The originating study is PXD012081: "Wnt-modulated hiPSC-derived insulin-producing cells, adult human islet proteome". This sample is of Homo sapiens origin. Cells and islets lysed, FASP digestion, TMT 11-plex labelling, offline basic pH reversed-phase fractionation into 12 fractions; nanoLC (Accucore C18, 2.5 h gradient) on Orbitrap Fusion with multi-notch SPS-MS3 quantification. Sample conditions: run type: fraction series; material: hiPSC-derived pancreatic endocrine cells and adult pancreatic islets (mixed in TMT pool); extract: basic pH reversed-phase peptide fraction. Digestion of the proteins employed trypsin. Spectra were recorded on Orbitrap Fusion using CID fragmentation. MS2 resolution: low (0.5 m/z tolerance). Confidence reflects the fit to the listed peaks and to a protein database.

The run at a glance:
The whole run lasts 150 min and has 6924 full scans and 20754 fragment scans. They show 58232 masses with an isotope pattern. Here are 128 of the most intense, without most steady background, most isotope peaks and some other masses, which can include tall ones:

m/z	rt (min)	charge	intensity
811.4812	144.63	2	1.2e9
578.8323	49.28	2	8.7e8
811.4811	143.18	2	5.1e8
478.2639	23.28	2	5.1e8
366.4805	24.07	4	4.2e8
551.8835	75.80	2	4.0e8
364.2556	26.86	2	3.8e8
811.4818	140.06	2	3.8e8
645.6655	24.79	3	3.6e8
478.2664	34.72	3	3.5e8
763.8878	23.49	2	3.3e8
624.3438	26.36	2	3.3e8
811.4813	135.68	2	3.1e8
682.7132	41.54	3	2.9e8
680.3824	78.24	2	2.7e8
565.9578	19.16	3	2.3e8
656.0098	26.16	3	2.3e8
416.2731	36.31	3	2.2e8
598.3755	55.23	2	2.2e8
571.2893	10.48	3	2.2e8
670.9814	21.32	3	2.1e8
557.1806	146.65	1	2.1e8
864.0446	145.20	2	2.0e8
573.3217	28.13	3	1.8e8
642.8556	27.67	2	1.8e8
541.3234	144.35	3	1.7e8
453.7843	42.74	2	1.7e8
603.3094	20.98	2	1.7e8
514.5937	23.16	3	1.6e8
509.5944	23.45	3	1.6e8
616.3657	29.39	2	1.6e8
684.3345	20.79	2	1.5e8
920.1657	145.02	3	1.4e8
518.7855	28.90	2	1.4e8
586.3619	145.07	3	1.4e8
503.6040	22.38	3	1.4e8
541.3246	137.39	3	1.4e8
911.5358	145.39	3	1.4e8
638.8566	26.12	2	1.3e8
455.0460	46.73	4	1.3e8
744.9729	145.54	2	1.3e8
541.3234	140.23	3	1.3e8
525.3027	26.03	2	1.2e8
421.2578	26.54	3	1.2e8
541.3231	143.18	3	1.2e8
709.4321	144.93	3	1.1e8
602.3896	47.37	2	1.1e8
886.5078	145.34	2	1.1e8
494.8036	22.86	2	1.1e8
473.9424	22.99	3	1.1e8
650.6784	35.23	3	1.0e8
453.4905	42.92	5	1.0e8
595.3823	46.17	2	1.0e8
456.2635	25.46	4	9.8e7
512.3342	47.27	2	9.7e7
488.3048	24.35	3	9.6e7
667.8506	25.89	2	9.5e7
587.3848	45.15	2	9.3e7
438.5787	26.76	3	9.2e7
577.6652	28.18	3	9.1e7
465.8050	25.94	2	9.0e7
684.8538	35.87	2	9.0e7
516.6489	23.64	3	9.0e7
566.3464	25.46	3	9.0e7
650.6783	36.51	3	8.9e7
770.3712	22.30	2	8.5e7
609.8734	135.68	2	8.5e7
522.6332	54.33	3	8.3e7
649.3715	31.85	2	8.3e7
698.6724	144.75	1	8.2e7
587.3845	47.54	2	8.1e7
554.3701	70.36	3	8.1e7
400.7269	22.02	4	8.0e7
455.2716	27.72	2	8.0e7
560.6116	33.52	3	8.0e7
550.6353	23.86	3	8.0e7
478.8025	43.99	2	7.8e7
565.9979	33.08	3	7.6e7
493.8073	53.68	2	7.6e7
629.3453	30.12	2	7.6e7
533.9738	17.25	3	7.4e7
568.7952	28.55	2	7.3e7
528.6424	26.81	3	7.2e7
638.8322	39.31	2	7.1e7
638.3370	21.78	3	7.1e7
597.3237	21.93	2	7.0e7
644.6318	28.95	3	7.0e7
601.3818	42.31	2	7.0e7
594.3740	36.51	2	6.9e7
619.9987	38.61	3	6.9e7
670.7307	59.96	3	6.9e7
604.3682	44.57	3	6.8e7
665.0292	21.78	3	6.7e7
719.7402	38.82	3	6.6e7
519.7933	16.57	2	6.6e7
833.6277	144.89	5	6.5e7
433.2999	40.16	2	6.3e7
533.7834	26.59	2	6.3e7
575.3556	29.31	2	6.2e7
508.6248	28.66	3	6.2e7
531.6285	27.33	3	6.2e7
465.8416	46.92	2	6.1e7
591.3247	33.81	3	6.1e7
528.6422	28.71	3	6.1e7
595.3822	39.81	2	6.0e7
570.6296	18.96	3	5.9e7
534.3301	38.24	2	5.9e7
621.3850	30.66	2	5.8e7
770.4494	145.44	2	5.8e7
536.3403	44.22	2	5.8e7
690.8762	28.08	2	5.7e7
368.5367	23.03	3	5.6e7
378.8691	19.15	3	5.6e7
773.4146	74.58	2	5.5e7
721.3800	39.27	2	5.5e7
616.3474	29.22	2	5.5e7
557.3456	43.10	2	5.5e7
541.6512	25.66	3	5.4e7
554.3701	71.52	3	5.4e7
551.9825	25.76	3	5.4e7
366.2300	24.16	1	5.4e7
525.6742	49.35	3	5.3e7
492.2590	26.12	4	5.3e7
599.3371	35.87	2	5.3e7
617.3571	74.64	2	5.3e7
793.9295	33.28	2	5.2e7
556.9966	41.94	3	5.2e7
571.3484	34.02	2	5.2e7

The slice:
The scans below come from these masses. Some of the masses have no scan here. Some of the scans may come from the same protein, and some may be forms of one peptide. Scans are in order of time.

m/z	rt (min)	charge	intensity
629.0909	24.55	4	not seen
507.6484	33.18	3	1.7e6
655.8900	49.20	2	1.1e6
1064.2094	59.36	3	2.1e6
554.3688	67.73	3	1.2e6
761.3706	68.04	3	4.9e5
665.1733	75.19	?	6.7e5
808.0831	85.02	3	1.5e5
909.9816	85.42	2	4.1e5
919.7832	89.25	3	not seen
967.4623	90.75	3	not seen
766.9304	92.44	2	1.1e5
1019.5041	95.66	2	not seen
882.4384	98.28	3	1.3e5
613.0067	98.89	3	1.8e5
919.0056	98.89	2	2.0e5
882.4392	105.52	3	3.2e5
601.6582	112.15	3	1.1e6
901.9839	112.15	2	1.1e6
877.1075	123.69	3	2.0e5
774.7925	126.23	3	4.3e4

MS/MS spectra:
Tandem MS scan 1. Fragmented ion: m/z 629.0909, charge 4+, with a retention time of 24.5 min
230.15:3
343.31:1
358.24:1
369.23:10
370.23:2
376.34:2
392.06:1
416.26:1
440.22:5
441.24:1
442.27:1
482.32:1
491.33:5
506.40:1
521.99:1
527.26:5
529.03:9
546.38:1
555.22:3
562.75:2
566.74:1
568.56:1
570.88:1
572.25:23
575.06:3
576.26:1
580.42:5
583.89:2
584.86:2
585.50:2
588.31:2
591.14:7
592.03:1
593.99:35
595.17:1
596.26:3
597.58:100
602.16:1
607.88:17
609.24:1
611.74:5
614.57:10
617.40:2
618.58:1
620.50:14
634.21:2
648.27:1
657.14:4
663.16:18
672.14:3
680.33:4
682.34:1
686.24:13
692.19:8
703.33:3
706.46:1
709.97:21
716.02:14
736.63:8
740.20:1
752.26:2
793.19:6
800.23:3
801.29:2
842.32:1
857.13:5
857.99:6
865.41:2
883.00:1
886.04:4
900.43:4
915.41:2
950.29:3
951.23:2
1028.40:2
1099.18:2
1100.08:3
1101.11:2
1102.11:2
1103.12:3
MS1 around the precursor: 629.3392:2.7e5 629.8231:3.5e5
Top hit: (tmt)-K(tmt)RDQEQVELEGESSAPPR, very likely
Fragment ions:
* 369.23 = y3
* 440.22 = y4
* 527.26 = y5
* 614.57 = y6
* 800.23 = y8
* 736.63 = b8^2
* 793.19 = b9^2
* 529.03 = b9^3
* 572.25 = b10^3
* 716.02 = b15^3
* 596.26 = y6-H2O
* 686.24 = b14-H2O^3
* 709.97 = b15-H2O^3
* 663.16 = b13^3 or b7-H2O^2
* 370.23 = y3 isotope
* 441.24 = y4 isotope
* 801.29 = y8 isotope

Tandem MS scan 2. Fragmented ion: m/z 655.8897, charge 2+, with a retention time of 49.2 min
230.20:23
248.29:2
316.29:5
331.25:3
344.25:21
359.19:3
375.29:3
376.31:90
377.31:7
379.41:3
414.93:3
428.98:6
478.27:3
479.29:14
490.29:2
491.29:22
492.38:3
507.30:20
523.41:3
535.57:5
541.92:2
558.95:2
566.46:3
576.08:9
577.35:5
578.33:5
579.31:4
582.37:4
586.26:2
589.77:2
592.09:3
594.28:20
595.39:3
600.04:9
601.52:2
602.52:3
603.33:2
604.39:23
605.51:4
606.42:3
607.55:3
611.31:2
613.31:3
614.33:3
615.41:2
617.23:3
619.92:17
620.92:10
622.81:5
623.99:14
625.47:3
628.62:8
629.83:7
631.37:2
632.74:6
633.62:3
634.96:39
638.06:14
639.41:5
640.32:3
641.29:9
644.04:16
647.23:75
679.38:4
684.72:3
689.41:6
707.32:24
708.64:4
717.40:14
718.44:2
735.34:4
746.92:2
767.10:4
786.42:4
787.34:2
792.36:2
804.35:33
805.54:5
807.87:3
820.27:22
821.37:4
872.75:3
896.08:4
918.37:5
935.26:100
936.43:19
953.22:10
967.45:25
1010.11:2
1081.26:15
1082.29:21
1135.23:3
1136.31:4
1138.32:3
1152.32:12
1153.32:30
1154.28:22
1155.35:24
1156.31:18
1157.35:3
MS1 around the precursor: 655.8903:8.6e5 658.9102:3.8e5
Top hit: (tmt)-NYSLIDK(tmt), toss-up; or (tmt)-NYSIIDK(tmt), toss-up
The I/L forms fit the peaks equally well.
Fragment ions for the leading candidate:
* 376.31 = y1
* 491.29 = y2
* 604.39 = y3
* 717.40 = y4
* 804.35 = y5
* 967.45 = y6
* 344.25 = b1
* 507.30 = b2
* 594.28 = b3
* 707.32 = b4
* 820.27 = b5
* 935.26 = b6
* 786.42 = y5-H2O
* 490.29 = b2-NH3
* 576.08 = b3-H2O
* 577.35 = b3-NH3
* 689.41 = b4-H2O
* 918.37 = b6-NH3
* 316.29 = a1
* 479.29 = a2
* 647.23 = precursor-H2O^2
* 377.31 = y1 isotope
* 492.38 = y2 isotope
* 595.39 = b3 isotope
* 605.51 = y3 isotope
* 718.44 = y4 isotope
* 805.54 = y5 isotope
* 821.37 = b5 isotope
* 936.43 = b6 isotope

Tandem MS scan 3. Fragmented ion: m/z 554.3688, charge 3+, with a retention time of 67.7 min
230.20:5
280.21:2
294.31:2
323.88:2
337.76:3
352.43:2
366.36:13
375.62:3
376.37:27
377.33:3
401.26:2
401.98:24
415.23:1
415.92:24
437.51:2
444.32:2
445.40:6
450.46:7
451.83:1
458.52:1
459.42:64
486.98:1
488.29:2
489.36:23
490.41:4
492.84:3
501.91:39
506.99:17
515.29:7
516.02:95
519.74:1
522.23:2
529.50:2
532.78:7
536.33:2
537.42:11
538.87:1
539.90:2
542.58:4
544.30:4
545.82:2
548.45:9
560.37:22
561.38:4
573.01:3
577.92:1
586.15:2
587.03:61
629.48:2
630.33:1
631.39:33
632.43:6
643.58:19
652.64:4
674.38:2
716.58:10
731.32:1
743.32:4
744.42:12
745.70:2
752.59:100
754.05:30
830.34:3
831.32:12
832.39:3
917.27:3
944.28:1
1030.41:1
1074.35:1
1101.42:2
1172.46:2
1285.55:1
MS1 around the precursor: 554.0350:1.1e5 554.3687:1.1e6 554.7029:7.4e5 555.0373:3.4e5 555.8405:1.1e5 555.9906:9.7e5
Top hit: (tmt)-VC(cam)AK(tmt)LVK(tmt)R, toss-up
Fragment ions:
* 631.39 = y3
* 587.03 = y6^2
* 489.36 = b2
* 560.37 = b3
* 459.42 = b4^2
* 516.02 = b5^2
* 450.46 = b4-H2O^2
* 506.99 = b5-H2O^2
* 744.42 = y4 or b7^2
* 548.45 = precursor-H2O^3
* 490.41 = b2 isotope
* 561.38 = b3 isotope
* 632.43 = y3 isotope

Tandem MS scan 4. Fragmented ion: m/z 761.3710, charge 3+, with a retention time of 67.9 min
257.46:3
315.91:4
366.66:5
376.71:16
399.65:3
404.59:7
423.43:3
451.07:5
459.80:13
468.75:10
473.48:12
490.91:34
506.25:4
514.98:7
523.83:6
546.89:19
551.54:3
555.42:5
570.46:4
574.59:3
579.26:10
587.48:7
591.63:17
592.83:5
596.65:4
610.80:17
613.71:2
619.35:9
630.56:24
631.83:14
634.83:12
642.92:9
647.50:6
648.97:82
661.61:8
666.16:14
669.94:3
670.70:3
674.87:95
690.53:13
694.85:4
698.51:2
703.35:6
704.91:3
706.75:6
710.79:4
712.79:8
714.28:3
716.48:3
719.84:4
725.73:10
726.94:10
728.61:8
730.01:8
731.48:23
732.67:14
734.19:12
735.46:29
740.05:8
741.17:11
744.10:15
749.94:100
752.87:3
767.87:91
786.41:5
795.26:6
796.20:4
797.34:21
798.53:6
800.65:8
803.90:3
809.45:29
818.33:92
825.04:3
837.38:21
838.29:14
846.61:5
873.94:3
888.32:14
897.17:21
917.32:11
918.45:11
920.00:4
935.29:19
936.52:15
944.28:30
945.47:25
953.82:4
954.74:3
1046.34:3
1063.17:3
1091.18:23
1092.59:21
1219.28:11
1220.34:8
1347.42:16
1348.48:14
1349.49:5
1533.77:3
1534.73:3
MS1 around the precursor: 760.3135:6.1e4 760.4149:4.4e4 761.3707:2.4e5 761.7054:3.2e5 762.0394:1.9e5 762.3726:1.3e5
Top hit: (tmt)-EM(ox)QYFM(ox)QQWTGTNK(tmt), near certain
Fragment ions:
* 935.29 = y6
* 669.94 = y9^2
* 825.04 = y11^2
* 506.25 = b2
* 797.34 = b4
* 944.28 = b5
* 1091.18 = b6
* 1219.28 = b7
* 1347.42 = b8
* 818.33 = b10^2
* 897.17 = b12^2
* 917.32 = y6-H2O
* 734.19 = y10-H2O^2
* 837.38 = b11-H2O^2
* 798.53 = b4 isotope
* 1220.34 = b7 isotope
* 1348.48 = b8 isotope

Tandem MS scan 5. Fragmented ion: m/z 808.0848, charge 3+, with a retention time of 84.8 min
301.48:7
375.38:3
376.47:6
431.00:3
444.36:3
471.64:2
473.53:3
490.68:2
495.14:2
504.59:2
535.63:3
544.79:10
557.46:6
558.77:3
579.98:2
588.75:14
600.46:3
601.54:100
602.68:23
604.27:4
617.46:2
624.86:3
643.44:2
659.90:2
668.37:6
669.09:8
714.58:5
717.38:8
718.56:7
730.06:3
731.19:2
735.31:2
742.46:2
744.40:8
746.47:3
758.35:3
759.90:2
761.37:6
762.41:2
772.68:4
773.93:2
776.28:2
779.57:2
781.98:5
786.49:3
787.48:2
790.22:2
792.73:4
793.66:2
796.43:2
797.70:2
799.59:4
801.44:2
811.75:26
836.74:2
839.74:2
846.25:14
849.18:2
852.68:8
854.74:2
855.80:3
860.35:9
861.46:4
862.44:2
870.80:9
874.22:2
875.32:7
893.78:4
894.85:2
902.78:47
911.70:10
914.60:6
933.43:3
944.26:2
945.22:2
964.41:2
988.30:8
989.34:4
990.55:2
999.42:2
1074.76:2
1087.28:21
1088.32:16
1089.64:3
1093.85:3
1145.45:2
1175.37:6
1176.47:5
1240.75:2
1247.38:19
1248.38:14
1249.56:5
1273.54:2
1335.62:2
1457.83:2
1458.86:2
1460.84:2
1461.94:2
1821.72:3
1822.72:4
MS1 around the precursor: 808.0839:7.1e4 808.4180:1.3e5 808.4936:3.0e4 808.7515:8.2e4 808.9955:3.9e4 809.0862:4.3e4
Top hit: (tmt)-EADTDVQVC(cam)PNYSIPQK(tmt), near certain
Fragment ions:
* 601.54 = y3
* 1175.37 = y8
* 588.75 = y8^2
* 668.37 = y9^2
* 781.98 = y11^2
* 761.37 = b5
* 860.35 = b6
* 988.30 = b7
* 1087.28 = b8
* 1247.38 = b9
* 811.75 = b12^2
* 854.74 = b13^2
* 1821.72 = b14
* 911.70 = b14^2
* 902.78 = b14-H2O^2
* 846.25 = b13-H2O^2 or b13-NH3^2
* 602.68 = y3 isotope
* 762.41 = b5 isotope
* 861.46 = b6 isotope
* 989.34 = b7 isotope
* 1088.32 = b8 isotope
* 1176.47 = y8 isotope
* 1248.38 = b9 isotope
* 1822.72 = b14 isotope

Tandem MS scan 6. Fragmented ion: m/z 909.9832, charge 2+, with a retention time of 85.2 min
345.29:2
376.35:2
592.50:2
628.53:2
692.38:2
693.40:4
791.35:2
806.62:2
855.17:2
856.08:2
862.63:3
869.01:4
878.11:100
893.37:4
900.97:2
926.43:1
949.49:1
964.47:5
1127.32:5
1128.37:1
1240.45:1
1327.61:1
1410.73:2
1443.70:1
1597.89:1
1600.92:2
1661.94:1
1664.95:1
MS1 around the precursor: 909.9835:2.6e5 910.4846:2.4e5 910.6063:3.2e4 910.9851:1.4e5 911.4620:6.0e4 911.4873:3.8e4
Top hit: (tmt)-DM(ox)SLYASLTSEK(tmt), near certain
Fragment ions:
* 376.35 = y1
* 592.50 = y3
* 693.40 = y4
* 806.62 = y5
* 893.37 = y6
* 964.47 = y7
* 692.38 = b4
* 926.43 = b6
* 1443.70 = b11

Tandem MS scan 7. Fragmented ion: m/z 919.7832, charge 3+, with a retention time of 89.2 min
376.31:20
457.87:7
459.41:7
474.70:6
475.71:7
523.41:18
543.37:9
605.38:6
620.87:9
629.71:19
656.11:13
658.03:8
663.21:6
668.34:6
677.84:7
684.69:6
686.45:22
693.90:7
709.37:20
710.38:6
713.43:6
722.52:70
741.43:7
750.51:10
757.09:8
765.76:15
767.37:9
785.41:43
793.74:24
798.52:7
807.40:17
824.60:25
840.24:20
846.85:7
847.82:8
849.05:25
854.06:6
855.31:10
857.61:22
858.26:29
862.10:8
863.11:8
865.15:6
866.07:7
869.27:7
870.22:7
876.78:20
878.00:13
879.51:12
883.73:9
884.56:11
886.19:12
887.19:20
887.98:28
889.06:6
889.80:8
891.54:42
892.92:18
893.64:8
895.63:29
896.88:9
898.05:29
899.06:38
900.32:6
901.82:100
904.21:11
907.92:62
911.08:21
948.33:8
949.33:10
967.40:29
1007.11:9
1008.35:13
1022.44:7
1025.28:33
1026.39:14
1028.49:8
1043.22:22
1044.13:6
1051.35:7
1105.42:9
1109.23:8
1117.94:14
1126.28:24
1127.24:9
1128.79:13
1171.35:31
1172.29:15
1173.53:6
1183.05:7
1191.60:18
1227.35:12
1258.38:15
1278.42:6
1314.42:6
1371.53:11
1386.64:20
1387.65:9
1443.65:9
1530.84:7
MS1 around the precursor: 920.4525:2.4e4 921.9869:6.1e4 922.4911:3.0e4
Top hit: (tmt)-IAELEEEQSQGSTTNSDWM(ox)K(tmt), near certain
Fragment ions:
* 709.37 = y3
* 911.08 = y5
* 1025.28 = y6
* 1126.28 = y7
* 1227.35 = y8
* 1314.42 = y9
* 1371.53 = y10
* 686.45 = y10^2
* 750.51 = y11^2
* 793.74 = y12^2
* 1051.35 = y16^2
* 656.11 = b4
* 785.41 = b5
* 1043.22 = b7
* 1171.35 = b8
* 1258.38 = b9
* 1386.64 = b10
* 693.90 = b10^2
* 1443.65 = b11
* 722.52 = b11^2
* 765.76 = b12^2
* 967.40 = b16^2
* 1117.94 = b18^2
* 1191.60 = b19^2
* 1008.35 = y6-NH3
* 684.69 = b10-H2O^2
* 857.61 = y13^2 or b14-H2O^2
* 710.38 = y3 isotope
* 1026.39 = y6 isotope
* 1044.13 = b7 isotope
* 1127.24 = y7 isotope
* 1387.65 = b10 isotope

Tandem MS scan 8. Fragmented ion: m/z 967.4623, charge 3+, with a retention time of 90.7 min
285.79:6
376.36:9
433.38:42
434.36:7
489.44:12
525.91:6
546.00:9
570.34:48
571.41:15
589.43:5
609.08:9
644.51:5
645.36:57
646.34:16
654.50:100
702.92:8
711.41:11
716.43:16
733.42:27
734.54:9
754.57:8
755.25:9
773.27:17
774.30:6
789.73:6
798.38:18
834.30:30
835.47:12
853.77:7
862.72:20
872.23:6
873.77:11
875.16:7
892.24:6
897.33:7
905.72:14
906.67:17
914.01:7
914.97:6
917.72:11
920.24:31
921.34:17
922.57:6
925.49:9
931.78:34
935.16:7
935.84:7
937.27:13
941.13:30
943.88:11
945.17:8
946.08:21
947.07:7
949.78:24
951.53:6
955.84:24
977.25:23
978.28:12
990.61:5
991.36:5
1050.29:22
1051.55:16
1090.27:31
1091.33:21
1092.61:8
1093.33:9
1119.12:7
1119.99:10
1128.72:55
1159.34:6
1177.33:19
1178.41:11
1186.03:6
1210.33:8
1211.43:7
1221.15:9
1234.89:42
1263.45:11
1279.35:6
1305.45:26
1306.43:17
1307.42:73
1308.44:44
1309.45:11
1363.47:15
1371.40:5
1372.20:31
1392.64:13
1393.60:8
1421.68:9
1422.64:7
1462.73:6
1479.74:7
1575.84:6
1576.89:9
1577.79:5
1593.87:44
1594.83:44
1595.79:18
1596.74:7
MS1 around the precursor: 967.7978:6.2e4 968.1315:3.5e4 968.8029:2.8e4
Top hit: (tmt)-NWDAGFGLSGASSNPC(cam)SETYHGK(tmt), near certain
Fragment ions:
* 376.36 = y1
* 433.38 = y2
* 570.34 = y3
* 285.79 = y3^2
* 733.42 = y4
* 834.30 = y5
* 1050.29 = y7
* 1210.33 = y8
* 1307.42 = y9
* 654.50 = y9^2
* 1421.68 = y10
* 711.41 = y10^2
* 754.57 = y11^2
* 798.38 = y12^2
* 862.72 = y14^2
* 905.72 = y15^2
* 1093.33 = y19^2
* 1128.72 = y20^2
* 1186.03 = y21^2
* 645.36 = b3
* 773.27 = b5
* 920.24 = b6
* 977.25 = b7
* 1090.27 = b8
* 1177.33 = b9
* 1305.45 = b11
* 1392.64 = b12
* 1479.74 = b13
* 1234.89 = b21^2
* 1263.45 = b22^2
* 1159.34 = b9-H2O
* 434.36 = y2 isotope
* 571.41 = y3 isotope
* 646.34 = b3 isotope
* 734.54 = y4 isotope
* 774.30 = b5 isotope
* 835.47 = y5 isotope
* 921.34 = b6 isotope
* 978.28 = b7 isotope
* 1091.33 = b8 isotope
* 1178.41 = b9 isotope
* 1211.43 = y8 isotope
* 1306.43 = b11 isotope
* 1308.44 = y9 isotope
* 1393.60 = b12 isotope
* 1422.64 = y10 isotope

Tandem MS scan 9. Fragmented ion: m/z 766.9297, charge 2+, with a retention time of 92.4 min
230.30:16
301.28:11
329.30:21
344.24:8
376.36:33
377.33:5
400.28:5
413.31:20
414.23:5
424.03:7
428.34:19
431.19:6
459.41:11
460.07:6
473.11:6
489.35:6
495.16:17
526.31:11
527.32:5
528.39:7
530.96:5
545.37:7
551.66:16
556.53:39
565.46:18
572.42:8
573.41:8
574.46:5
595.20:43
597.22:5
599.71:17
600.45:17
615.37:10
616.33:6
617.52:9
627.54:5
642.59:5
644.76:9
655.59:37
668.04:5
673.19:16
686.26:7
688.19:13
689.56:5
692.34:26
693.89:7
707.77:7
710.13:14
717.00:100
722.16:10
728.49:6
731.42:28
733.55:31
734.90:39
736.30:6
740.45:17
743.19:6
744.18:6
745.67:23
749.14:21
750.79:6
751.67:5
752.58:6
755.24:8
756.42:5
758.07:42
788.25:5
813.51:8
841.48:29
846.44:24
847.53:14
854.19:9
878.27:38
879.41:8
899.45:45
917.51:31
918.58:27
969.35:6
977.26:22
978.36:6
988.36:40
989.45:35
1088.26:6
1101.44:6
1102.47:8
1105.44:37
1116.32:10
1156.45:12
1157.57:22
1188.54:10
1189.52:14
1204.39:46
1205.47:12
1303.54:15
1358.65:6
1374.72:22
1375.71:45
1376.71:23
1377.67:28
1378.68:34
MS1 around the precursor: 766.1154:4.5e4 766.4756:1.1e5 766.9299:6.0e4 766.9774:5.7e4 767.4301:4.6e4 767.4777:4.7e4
Top hit: (tmt)-VVQVWFQNQR, near certain
Fragment ions:
* 545.37 = y4
* 692.34 = y5
* 878.27 = y6
* 977.26 = y7
* 489.35 = y7^2
* 1105.44 = y8
* 1204.39 = y9
* 329.30 = b1
* 428.34 = b2
* 556.53 = b3
* 655.59 = b4
* 841.48 = b5
* 988.36 = b6
* 1358.65 = b9
* 301.28 = a1
* 400.28 = a2
* 528.39 = a3
* 813.51 = a5
* 758.07 = precursor-H2O^2
* 879.41 = y6 isotope
* 978.36 = y7 isotope
* 1205.47 = y9 isotope

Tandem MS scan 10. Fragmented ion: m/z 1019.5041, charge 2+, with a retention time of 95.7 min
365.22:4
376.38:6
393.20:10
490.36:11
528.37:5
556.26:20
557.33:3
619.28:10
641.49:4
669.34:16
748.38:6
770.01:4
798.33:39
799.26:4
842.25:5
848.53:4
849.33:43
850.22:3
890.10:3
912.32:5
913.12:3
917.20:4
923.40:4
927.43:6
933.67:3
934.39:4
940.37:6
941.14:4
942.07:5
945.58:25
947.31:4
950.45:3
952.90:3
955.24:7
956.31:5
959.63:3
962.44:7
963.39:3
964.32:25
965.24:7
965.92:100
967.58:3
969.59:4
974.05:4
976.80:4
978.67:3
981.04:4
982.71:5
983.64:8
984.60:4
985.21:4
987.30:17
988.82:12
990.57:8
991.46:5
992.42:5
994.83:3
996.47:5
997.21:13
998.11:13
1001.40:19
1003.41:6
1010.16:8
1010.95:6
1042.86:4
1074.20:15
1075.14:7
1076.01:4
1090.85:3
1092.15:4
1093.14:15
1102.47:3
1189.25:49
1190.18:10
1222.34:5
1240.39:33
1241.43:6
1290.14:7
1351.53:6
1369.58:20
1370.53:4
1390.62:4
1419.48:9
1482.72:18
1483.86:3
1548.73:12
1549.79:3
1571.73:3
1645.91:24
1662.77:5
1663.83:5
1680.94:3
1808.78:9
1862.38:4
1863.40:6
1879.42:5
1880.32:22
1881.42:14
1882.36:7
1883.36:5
Top hit: (tmt)-YYLEFEDTEENK(tmt), near certain
Fragment ions:
* 376.38 = y1
* 490.36 = y2
* 619.28 = y3
* 748.38 = y4
* 849.33 = y5
* 964.32 = y6
* 1240.39 = y8
* 1369.58 = y9
* 1482.72 = y10
* 1645.91 = y11
* 393.20 = b1
* 556.26 = b2
* 669.34 = b3
* 798.33 = b4
* 945.58 = b5
* 1189.25 = b7
* 1419.48 = b9
* 1548.73 = b10
* 1662.77 = b11
* 947.31 = y6-NH3
* 1351.53 = y9-H2O
* 927.43 = b5-H2O
* 365.22 = a1
* 528.37 = a2
* 557.33 = b2 isotope
* 799.26 = b4 isotope
* 850.22 = y5 isotope
* 965.24 = y6 isotope
* 1190.18 = b7 isotope
* 1241.43 = y8 isotope
* 1370.53 = y9 isotope
* 1483.86 = y10 isotope
* 1549.79 = b10 isotope
* 1663.83 = b11 isotope

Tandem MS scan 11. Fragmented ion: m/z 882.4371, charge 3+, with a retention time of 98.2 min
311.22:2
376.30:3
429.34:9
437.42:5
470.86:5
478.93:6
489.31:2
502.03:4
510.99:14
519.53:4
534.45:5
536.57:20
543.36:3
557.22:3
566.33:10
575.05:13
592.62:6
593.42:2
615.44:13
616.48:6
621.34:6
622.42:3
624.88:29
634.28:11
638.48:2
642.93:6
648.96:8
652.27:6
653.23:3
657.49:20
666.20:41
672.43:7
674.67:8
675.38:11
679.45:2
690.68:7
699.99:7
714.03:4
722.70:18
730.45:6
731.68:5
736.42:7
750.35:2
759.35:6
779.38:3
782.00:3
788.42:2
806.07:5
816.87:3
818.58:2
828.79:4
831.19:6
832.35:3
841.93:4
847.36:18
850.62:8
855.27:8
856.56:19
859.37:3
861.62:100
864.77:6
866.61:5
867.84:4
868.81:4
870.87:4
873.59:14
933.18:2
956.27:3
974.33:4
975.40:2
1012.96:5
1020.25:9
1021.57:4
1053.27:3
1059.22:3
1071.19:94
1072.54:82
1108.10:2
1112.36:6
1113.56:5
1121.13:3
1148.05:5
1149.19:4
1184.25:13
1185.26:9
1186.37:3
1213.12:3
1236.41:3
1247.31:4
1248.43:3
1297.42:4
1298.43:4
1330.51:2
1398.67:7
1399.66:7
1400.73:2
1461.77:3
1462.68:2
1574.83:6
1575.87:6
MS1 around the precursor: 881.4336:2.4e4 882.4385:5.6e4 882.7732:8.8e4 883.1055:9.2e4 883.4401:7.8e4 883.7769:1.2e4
Top hit: (tmt)-AQWGSNM(ox)QVTLIPTHDSEVMR, near certain
Fragment ions:
* 534.45 = y4
* 621.34 = y5
* 736.42 = y6
* 1071.19 = y9
* 536.57 = y9^2
* 1398.67 = y12
* 699.99 = y12^2
* 429.34 = b2
* 615.44 = b3
* 672.43 = b4
* 759.35 = b5
* 1020.25 = b7
* 510.99 = b7^2
* 575.05 = b8^2
* 1461.77 = b11
* 1574.83 = b12
* 1121.13 = b18^2
* 666.20 = b10-H2O^2
* 722.70 = b11-H2O^2
* 856.56 = b6-NH3 or y7-NH3
* 873.59 = b6 or y7
* 616.48 = b3 isotope
* 622.42 = y5 isotope
* 1399.66 = y12 isotope
* 1462.68 = b11 isotope
* 1575.87 = b12 isotope

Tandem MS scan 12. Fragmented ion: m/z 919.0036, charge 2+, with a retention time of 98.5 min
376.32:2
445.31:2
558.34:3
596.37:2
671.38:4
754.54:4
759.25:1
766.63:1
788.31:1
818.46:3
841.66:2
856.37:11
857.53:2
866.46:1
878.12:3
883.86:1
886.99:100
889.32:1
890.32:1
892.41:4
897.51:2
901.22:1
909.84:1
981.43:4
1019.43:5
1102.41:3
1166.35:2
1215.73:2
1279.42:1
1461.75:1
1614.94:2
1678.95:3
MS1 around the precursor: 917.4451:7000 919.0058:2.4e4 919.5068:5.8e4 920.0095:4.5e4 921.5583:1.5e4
Top hit: (tmt)-SQLLM(ox)YPYGYK(tmt), near certain
Fragment ions:
* 376.32 = y1
* 596.37 = y3
* 856.37 = y5
* 1019.43 = y6
* 1166.35 = y7
* 558.34 = b3
* 671.38 = b4
* 818.46 = b5
* 981.43 = b6
* 1461.75 = b10
* 857.53 = y5 isotope

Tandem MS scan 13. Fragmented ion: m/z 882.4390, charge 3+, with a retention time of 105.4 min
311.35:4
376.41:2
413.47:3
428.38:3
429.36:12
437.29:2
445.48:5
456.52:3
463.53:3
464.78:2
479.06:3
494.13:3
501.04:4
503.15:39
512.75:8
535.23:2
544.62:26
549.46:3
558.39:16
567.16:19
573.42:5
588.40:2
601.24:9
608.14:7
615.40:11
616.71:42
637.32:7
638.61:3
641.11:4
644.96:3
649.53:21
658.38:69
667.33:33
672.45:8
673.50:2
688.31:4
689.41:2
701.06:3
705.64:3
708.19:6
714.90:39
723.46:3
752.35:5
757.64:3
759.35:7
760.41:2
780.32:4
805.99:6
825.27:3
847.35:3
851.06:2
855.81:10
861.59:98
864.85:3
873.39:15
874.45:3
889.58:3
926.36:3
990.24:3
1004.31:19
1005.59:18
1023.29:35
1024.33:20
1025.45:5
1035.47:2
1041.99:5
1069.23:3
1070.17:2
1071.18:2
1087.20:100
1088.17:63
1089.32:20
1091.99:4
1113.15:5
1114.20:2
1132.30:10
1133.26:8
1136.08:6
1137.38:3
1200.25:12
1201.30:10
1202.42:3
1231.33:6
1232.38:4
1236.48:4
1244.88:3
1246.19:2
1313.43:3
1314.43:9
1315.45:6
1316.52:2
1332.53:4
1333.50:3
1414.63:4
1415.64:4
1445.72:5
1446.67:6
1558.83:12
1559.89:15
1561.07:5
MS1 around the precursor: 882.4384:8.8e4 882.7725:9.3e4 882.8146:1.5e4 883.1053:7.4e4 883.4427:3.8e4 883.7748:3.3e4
Same precursor as scan 11, but 7 min later. A modification may sit on another residue here, which would move the fragments between the two sites. Shared peaks include that scan's b2, b3 and b5.
Top hit: (tmt)-AQWGSNMQVTLIPTHDSEVM(ox)R, near certain
Fragment ions:
* 637.32 = y5
* 752.35 = y6
* 990.24 = y8
* 1087.20 = y9
* 544.62 = y9^2
* 1200.25 = y10
* 601.24 = y10^2
* 1313.43 = y11
* 1414.63 = y12
* 429.36 = b2
* 615.40 = b3
* 759.35 = b5
* 873.39 = b6
* 1004.31 = b7
* 1132.30 = b8
* 1332.53 = b10
* 667.33 = b10^2
* 1445.72 = b11
* 1558.83 = b12
* 1113.15 = b18^2
* 1314.43 = b10-H2O
* 760.41 = b5 isotope
* 874.45 = b6 isotope
* 1088.17 = y9 isotope
* 1133.26 = b8 isotope
* 1201.30 = y10 isotope
* 1315.45 = b10-H2O isotope
* 1333.50 = b10 isotope
* 1446.67 = b11 isotope

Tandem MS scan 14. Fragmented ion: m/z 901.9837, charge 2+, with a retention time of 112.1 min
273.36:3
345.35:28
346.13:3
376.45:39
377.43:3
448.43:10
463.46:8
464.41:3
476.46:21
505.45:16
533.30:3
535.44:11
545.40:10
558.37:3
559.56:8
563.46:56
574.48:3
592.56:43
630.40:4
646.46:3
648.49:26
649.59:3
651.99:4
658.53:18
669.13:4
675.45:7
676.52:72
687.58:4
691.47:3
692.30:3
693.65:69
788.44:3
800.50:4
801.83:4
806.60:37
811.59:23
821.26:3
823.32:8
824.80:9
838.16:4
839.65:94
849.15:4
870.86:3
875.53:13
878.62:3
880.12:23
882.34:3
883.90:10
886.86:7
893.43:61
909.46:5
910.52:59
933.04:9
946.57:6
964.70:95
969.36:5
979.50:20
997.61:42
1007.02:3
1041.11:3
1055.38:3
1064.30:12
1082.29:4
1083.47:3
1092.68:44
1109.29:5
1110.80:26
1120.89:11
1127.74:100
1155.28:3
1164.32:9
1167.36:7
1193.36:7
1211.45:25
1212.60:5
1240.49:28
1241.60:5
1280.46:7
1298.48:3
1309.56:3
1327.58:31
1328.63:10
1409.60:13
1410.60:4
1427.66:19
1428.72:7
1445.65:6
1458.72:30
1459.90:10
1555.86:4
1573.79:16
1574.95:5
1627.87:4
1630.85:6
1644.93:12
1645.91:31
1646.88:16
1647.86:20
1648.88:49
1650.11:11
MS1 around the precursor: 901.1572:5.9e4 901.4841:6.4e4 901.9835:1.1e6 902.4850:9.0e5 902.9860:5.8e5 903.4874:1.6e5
Compared with scan 6, the neutral mass is about 16.00 Da lighter. The peaks in common include that scan's y1, y3, y4, y5 and y7. Moved by the same mass: that scan's b4 to 676.52, b6 to 910.52, b11 to 1427.66.
Top hit: (tmt)-DMSLYASLTSEK(tmt), near certain
Fragment ions:
* 376.45 = y1
* 505.45 = y2
* 592.56 = y3
* 693.65 = y4
* 806.60 = y5
* 964.70 = y7
* 1127.74 = y8
* 1327.58 = y10
* 1458.72 = y11
* 345.35 = b1
* 476.46 = b2
* 563.46 = b3
* 676.52 = b4
* 839.65 = b5
* 910.52 = b6
* 997.61 = b7
* 1110.80 = b8
* 1427.66 = b11
* 574.48 = y3-H2O
* 675.45 = y4-H2O
* 946.57 = y7-H2O
* 545.40 = b3-H2O
* 658.53 = b4-H2O
* 979.50 = b7-H2O
* 1092.68 = b8-H2O
* 448.43 = a2
* 535.44 = a3
* 648.49 = a4
* 811.59 = a5
* 377.43 = y1 isotope
* 1328.63 = y10 isotope
* 1428.72 = b11 isotope
* 1459.90 = y11 isotope

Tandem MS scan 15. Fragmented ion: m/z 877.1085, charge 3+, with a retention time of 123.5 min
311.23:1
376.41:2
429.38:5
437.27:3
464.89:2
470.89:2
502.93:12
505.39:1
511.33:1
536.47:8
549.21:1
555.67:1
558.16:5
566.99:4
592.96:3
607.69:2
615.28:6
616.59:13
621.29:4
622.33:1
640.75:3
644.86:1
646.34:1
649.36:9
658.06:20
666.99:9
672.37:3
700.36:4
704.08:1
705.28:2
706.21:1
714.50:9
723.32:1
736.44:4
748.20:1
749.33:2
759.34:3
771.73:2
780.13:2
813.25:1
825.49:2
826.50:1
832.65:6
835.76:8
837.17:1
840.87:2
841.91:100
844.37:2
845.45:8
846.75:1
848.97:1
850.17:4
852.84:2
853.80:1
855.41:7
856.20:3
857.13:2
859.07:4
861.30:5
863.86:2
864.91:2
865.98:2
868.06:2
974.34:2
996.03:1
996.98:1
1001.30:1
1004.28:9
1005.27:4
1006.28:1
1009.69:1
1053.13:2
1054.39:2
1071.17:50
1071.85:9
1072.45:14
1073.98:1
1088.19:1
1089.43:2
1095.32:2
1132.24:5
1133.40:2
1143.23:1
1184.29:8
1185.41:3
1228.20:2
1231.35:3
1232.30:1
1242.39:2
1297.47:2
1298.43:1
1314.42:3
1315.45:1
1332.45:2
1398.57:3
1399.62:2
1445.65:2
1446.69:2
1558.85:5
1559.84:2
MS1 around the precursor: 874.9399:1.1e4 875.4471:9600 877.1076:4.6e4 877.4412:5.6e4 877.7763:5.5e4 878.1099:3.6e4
Against scan 11, the neutral mass is about 15.99 Da lighter. Recurring here: scan 11's b3, b4, b5, y5, y6, y9, y9^2 and y12. Shifted by that mass, divided by the ion's charge: that scan's b7 to 1004.28, b7^2 to 502.93, b11 to 1445.65, b12 to 1558.85.
Top hit: (tmt)-AQWGSNMQVTLIPTHDSEVMR, near certain
Fragment ions:
* 621.29 = y5
* 736.44 = y6
* 974.34 = y8
* 1071.17 = y9
* 536.47 = y9^2
* 592.96 = y10^2
* 1297.47 = y11
* 649.36 = y11^2
* 1398.57 = y12
* 429.38 = b2
* 615.28 = b3
* 672.37 = b4
* 759.34 = b5
* 1004.28 = b7
* 502.93 = b7^2
* 1231.35 = b9
* 616.59 = b9^2
* 666.99 = b10^2
* 1445.65 = b11
* 1558.85 = b12
* 1054.39 = y9-NH3
* 658.06 = b10-H2O^2
* 714.50 = b11-H2O^2
* 845.45 = a6
* 622.33 = y5 isotope
* 1005.27 = b7 isotope
* 1232.30 = b9 isotope
* 1298.43 = y11 isotope
* 1399.62 = y12 isotope
* 1446.69 = b11 isotope
* 1559.84 = b12 isotope

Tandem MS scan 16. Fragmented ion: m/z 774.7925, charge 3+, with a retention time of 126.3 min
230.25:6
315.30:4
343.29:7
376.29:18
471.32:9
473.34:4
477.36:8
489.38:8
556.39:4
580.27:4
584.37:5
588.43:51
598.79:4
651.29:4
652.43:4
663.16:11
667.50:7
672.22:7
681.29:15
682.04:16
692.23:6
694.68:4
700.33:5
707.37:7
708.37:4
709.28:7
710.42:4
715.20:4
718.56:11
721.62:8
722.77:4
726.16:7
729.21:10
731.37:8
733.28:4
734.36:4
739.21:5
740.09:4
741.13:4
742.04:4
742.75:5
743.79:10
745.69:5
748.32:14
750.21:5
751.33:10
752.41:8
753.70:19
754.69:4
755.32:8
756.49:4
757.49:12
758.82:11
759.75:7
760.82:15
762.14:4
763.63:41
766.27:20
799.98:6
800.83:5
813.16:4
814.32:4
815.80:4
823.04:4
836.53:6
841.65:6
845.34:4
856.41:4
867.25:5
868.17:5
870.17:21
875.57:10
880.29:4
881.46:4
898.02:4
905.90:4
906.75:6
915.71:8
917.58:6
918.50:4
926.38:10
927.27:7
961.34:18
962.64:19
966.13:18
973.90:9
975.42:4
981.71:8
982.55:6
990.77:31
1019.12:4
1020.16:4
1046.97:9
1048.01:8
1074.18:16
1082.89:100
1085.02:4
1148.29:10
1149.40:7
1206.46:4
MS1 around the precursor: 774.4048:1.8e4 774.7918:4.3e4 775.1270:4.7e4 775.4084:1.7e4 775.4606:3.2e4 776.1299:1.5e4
Top hit: (tmt)-IQIGNTYEGRPIYVLK(tmt), near certain
Fragment ions:
* 489.38 = y2
* 588.43 = y3
* 751.33 = y4
* 961.34 = y6
* 870.17 = y13^2
* 926.38 = y14^2
* 990.77 = y15^2
* 584.37 = b3
* 755.32 = b5
* 856.41 = b6
* 1148.29 = b8
* 681.29 = b10^2
* 973.90 = b15^2
* 376.29 = y1 or y4^2
* 471.32 = b2 or y2-H2O
* 756.49 = b5 isotope
* 1149.40 = b8 isotope

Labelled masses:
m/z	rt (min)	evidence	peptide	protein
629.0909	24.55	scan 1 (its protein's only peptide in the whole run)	(tmt)-K(tmt)RDQEQVELEGESSAPPR	DDA1 (rests on one peptide)
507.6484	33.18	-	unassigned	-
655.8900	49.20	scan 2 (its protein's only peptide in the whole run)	(tmt)-NYSLIDK(tmt) (I or L uncertain)	ARHGAP10 (or a close relative) (rests on one peptide)
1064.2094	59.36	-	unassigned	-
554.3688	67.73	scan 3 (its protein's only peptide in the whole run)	(tmt)-VC(cam)AK(tmt)LVK(tmt)R (only a guess)	UNQ6190/PRO20217, if the peptide is right (rests on one peptide)
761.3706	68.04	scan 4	(tmt)-EM(ox)QYFM(ox)QQWTGTNK(tmt)	MAP1B
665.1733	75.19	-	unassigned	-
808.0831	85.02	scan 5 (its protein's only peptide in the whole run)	(tmt)-EADTDVQVC(cam)PNYSIPQK(tmt)	TRMT1L (rests on one peptide)
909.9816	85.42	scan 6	(tmt)-DM(ox)SLYASLTSEK(tmt)	MAP1B
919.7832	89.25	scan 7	(tmt)-IAELEEEQSQGSTTNSDWM(ox)K(tmt)	MAP1B
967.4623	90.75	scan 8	(tmt)-NWDAGFGLSGASSNPC(cam)SETYHGK(tmt)	CPA1
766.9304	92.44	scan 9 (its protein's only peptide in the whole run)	(tmt)-VVQVWFQNQR	LMX1A (or a close relative) (rests on one peptide)
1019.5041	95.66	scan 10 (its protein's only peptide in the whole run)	(tmt)-YYLEFEDTEENK(tmt)	ARL2BP (rests on one peptide)
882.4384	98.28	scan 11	(tmt)-AQWGSNM(ox)QVTLIPTHDSEVMR	MAP1B
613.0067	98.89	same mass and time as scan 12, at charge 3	(tmt)-SQLLM(ox)YPYGYK(tmt)	CPA1
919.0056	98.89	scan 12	(tmt)-SQLLM(ox)YPYGYK(tmt)	CPA1
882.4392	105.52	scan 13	(tmt)-AQWGSNMQVTLIPTHDSEVM(ox)R	MAP1B
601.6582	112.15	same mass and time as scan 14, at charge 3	(tmt)-DMSLYASLTSEK(tmt)	MAP1B
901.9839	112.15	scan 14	(tmt)-DMSLYASLTSEK(tmt)	MAP1B
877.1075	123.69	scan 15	(tmt)-AQWGSNMQVTLIPTHDSEVMR	MAP1B
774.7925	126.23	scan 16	(tmt)-IQIGNTYEGRPIYVLK(tmt)	CPA1

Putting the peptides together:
- Scans 4, 6, 7, 11, 13, 14 and 15: 4 peptides of Microtubule-associated protein 1B (MAP1B, P46821). These scans cover residues 328-347, 433-446, 1758-1769 and 2410-2430 of its 2468 residues.
- Scans 8, 12 and 16: 3 peptides of Carboxypeptidase A1 (CPA1, P15085). These scans cover residues 146-161, 256-278 and 309-319 of its 419 residues.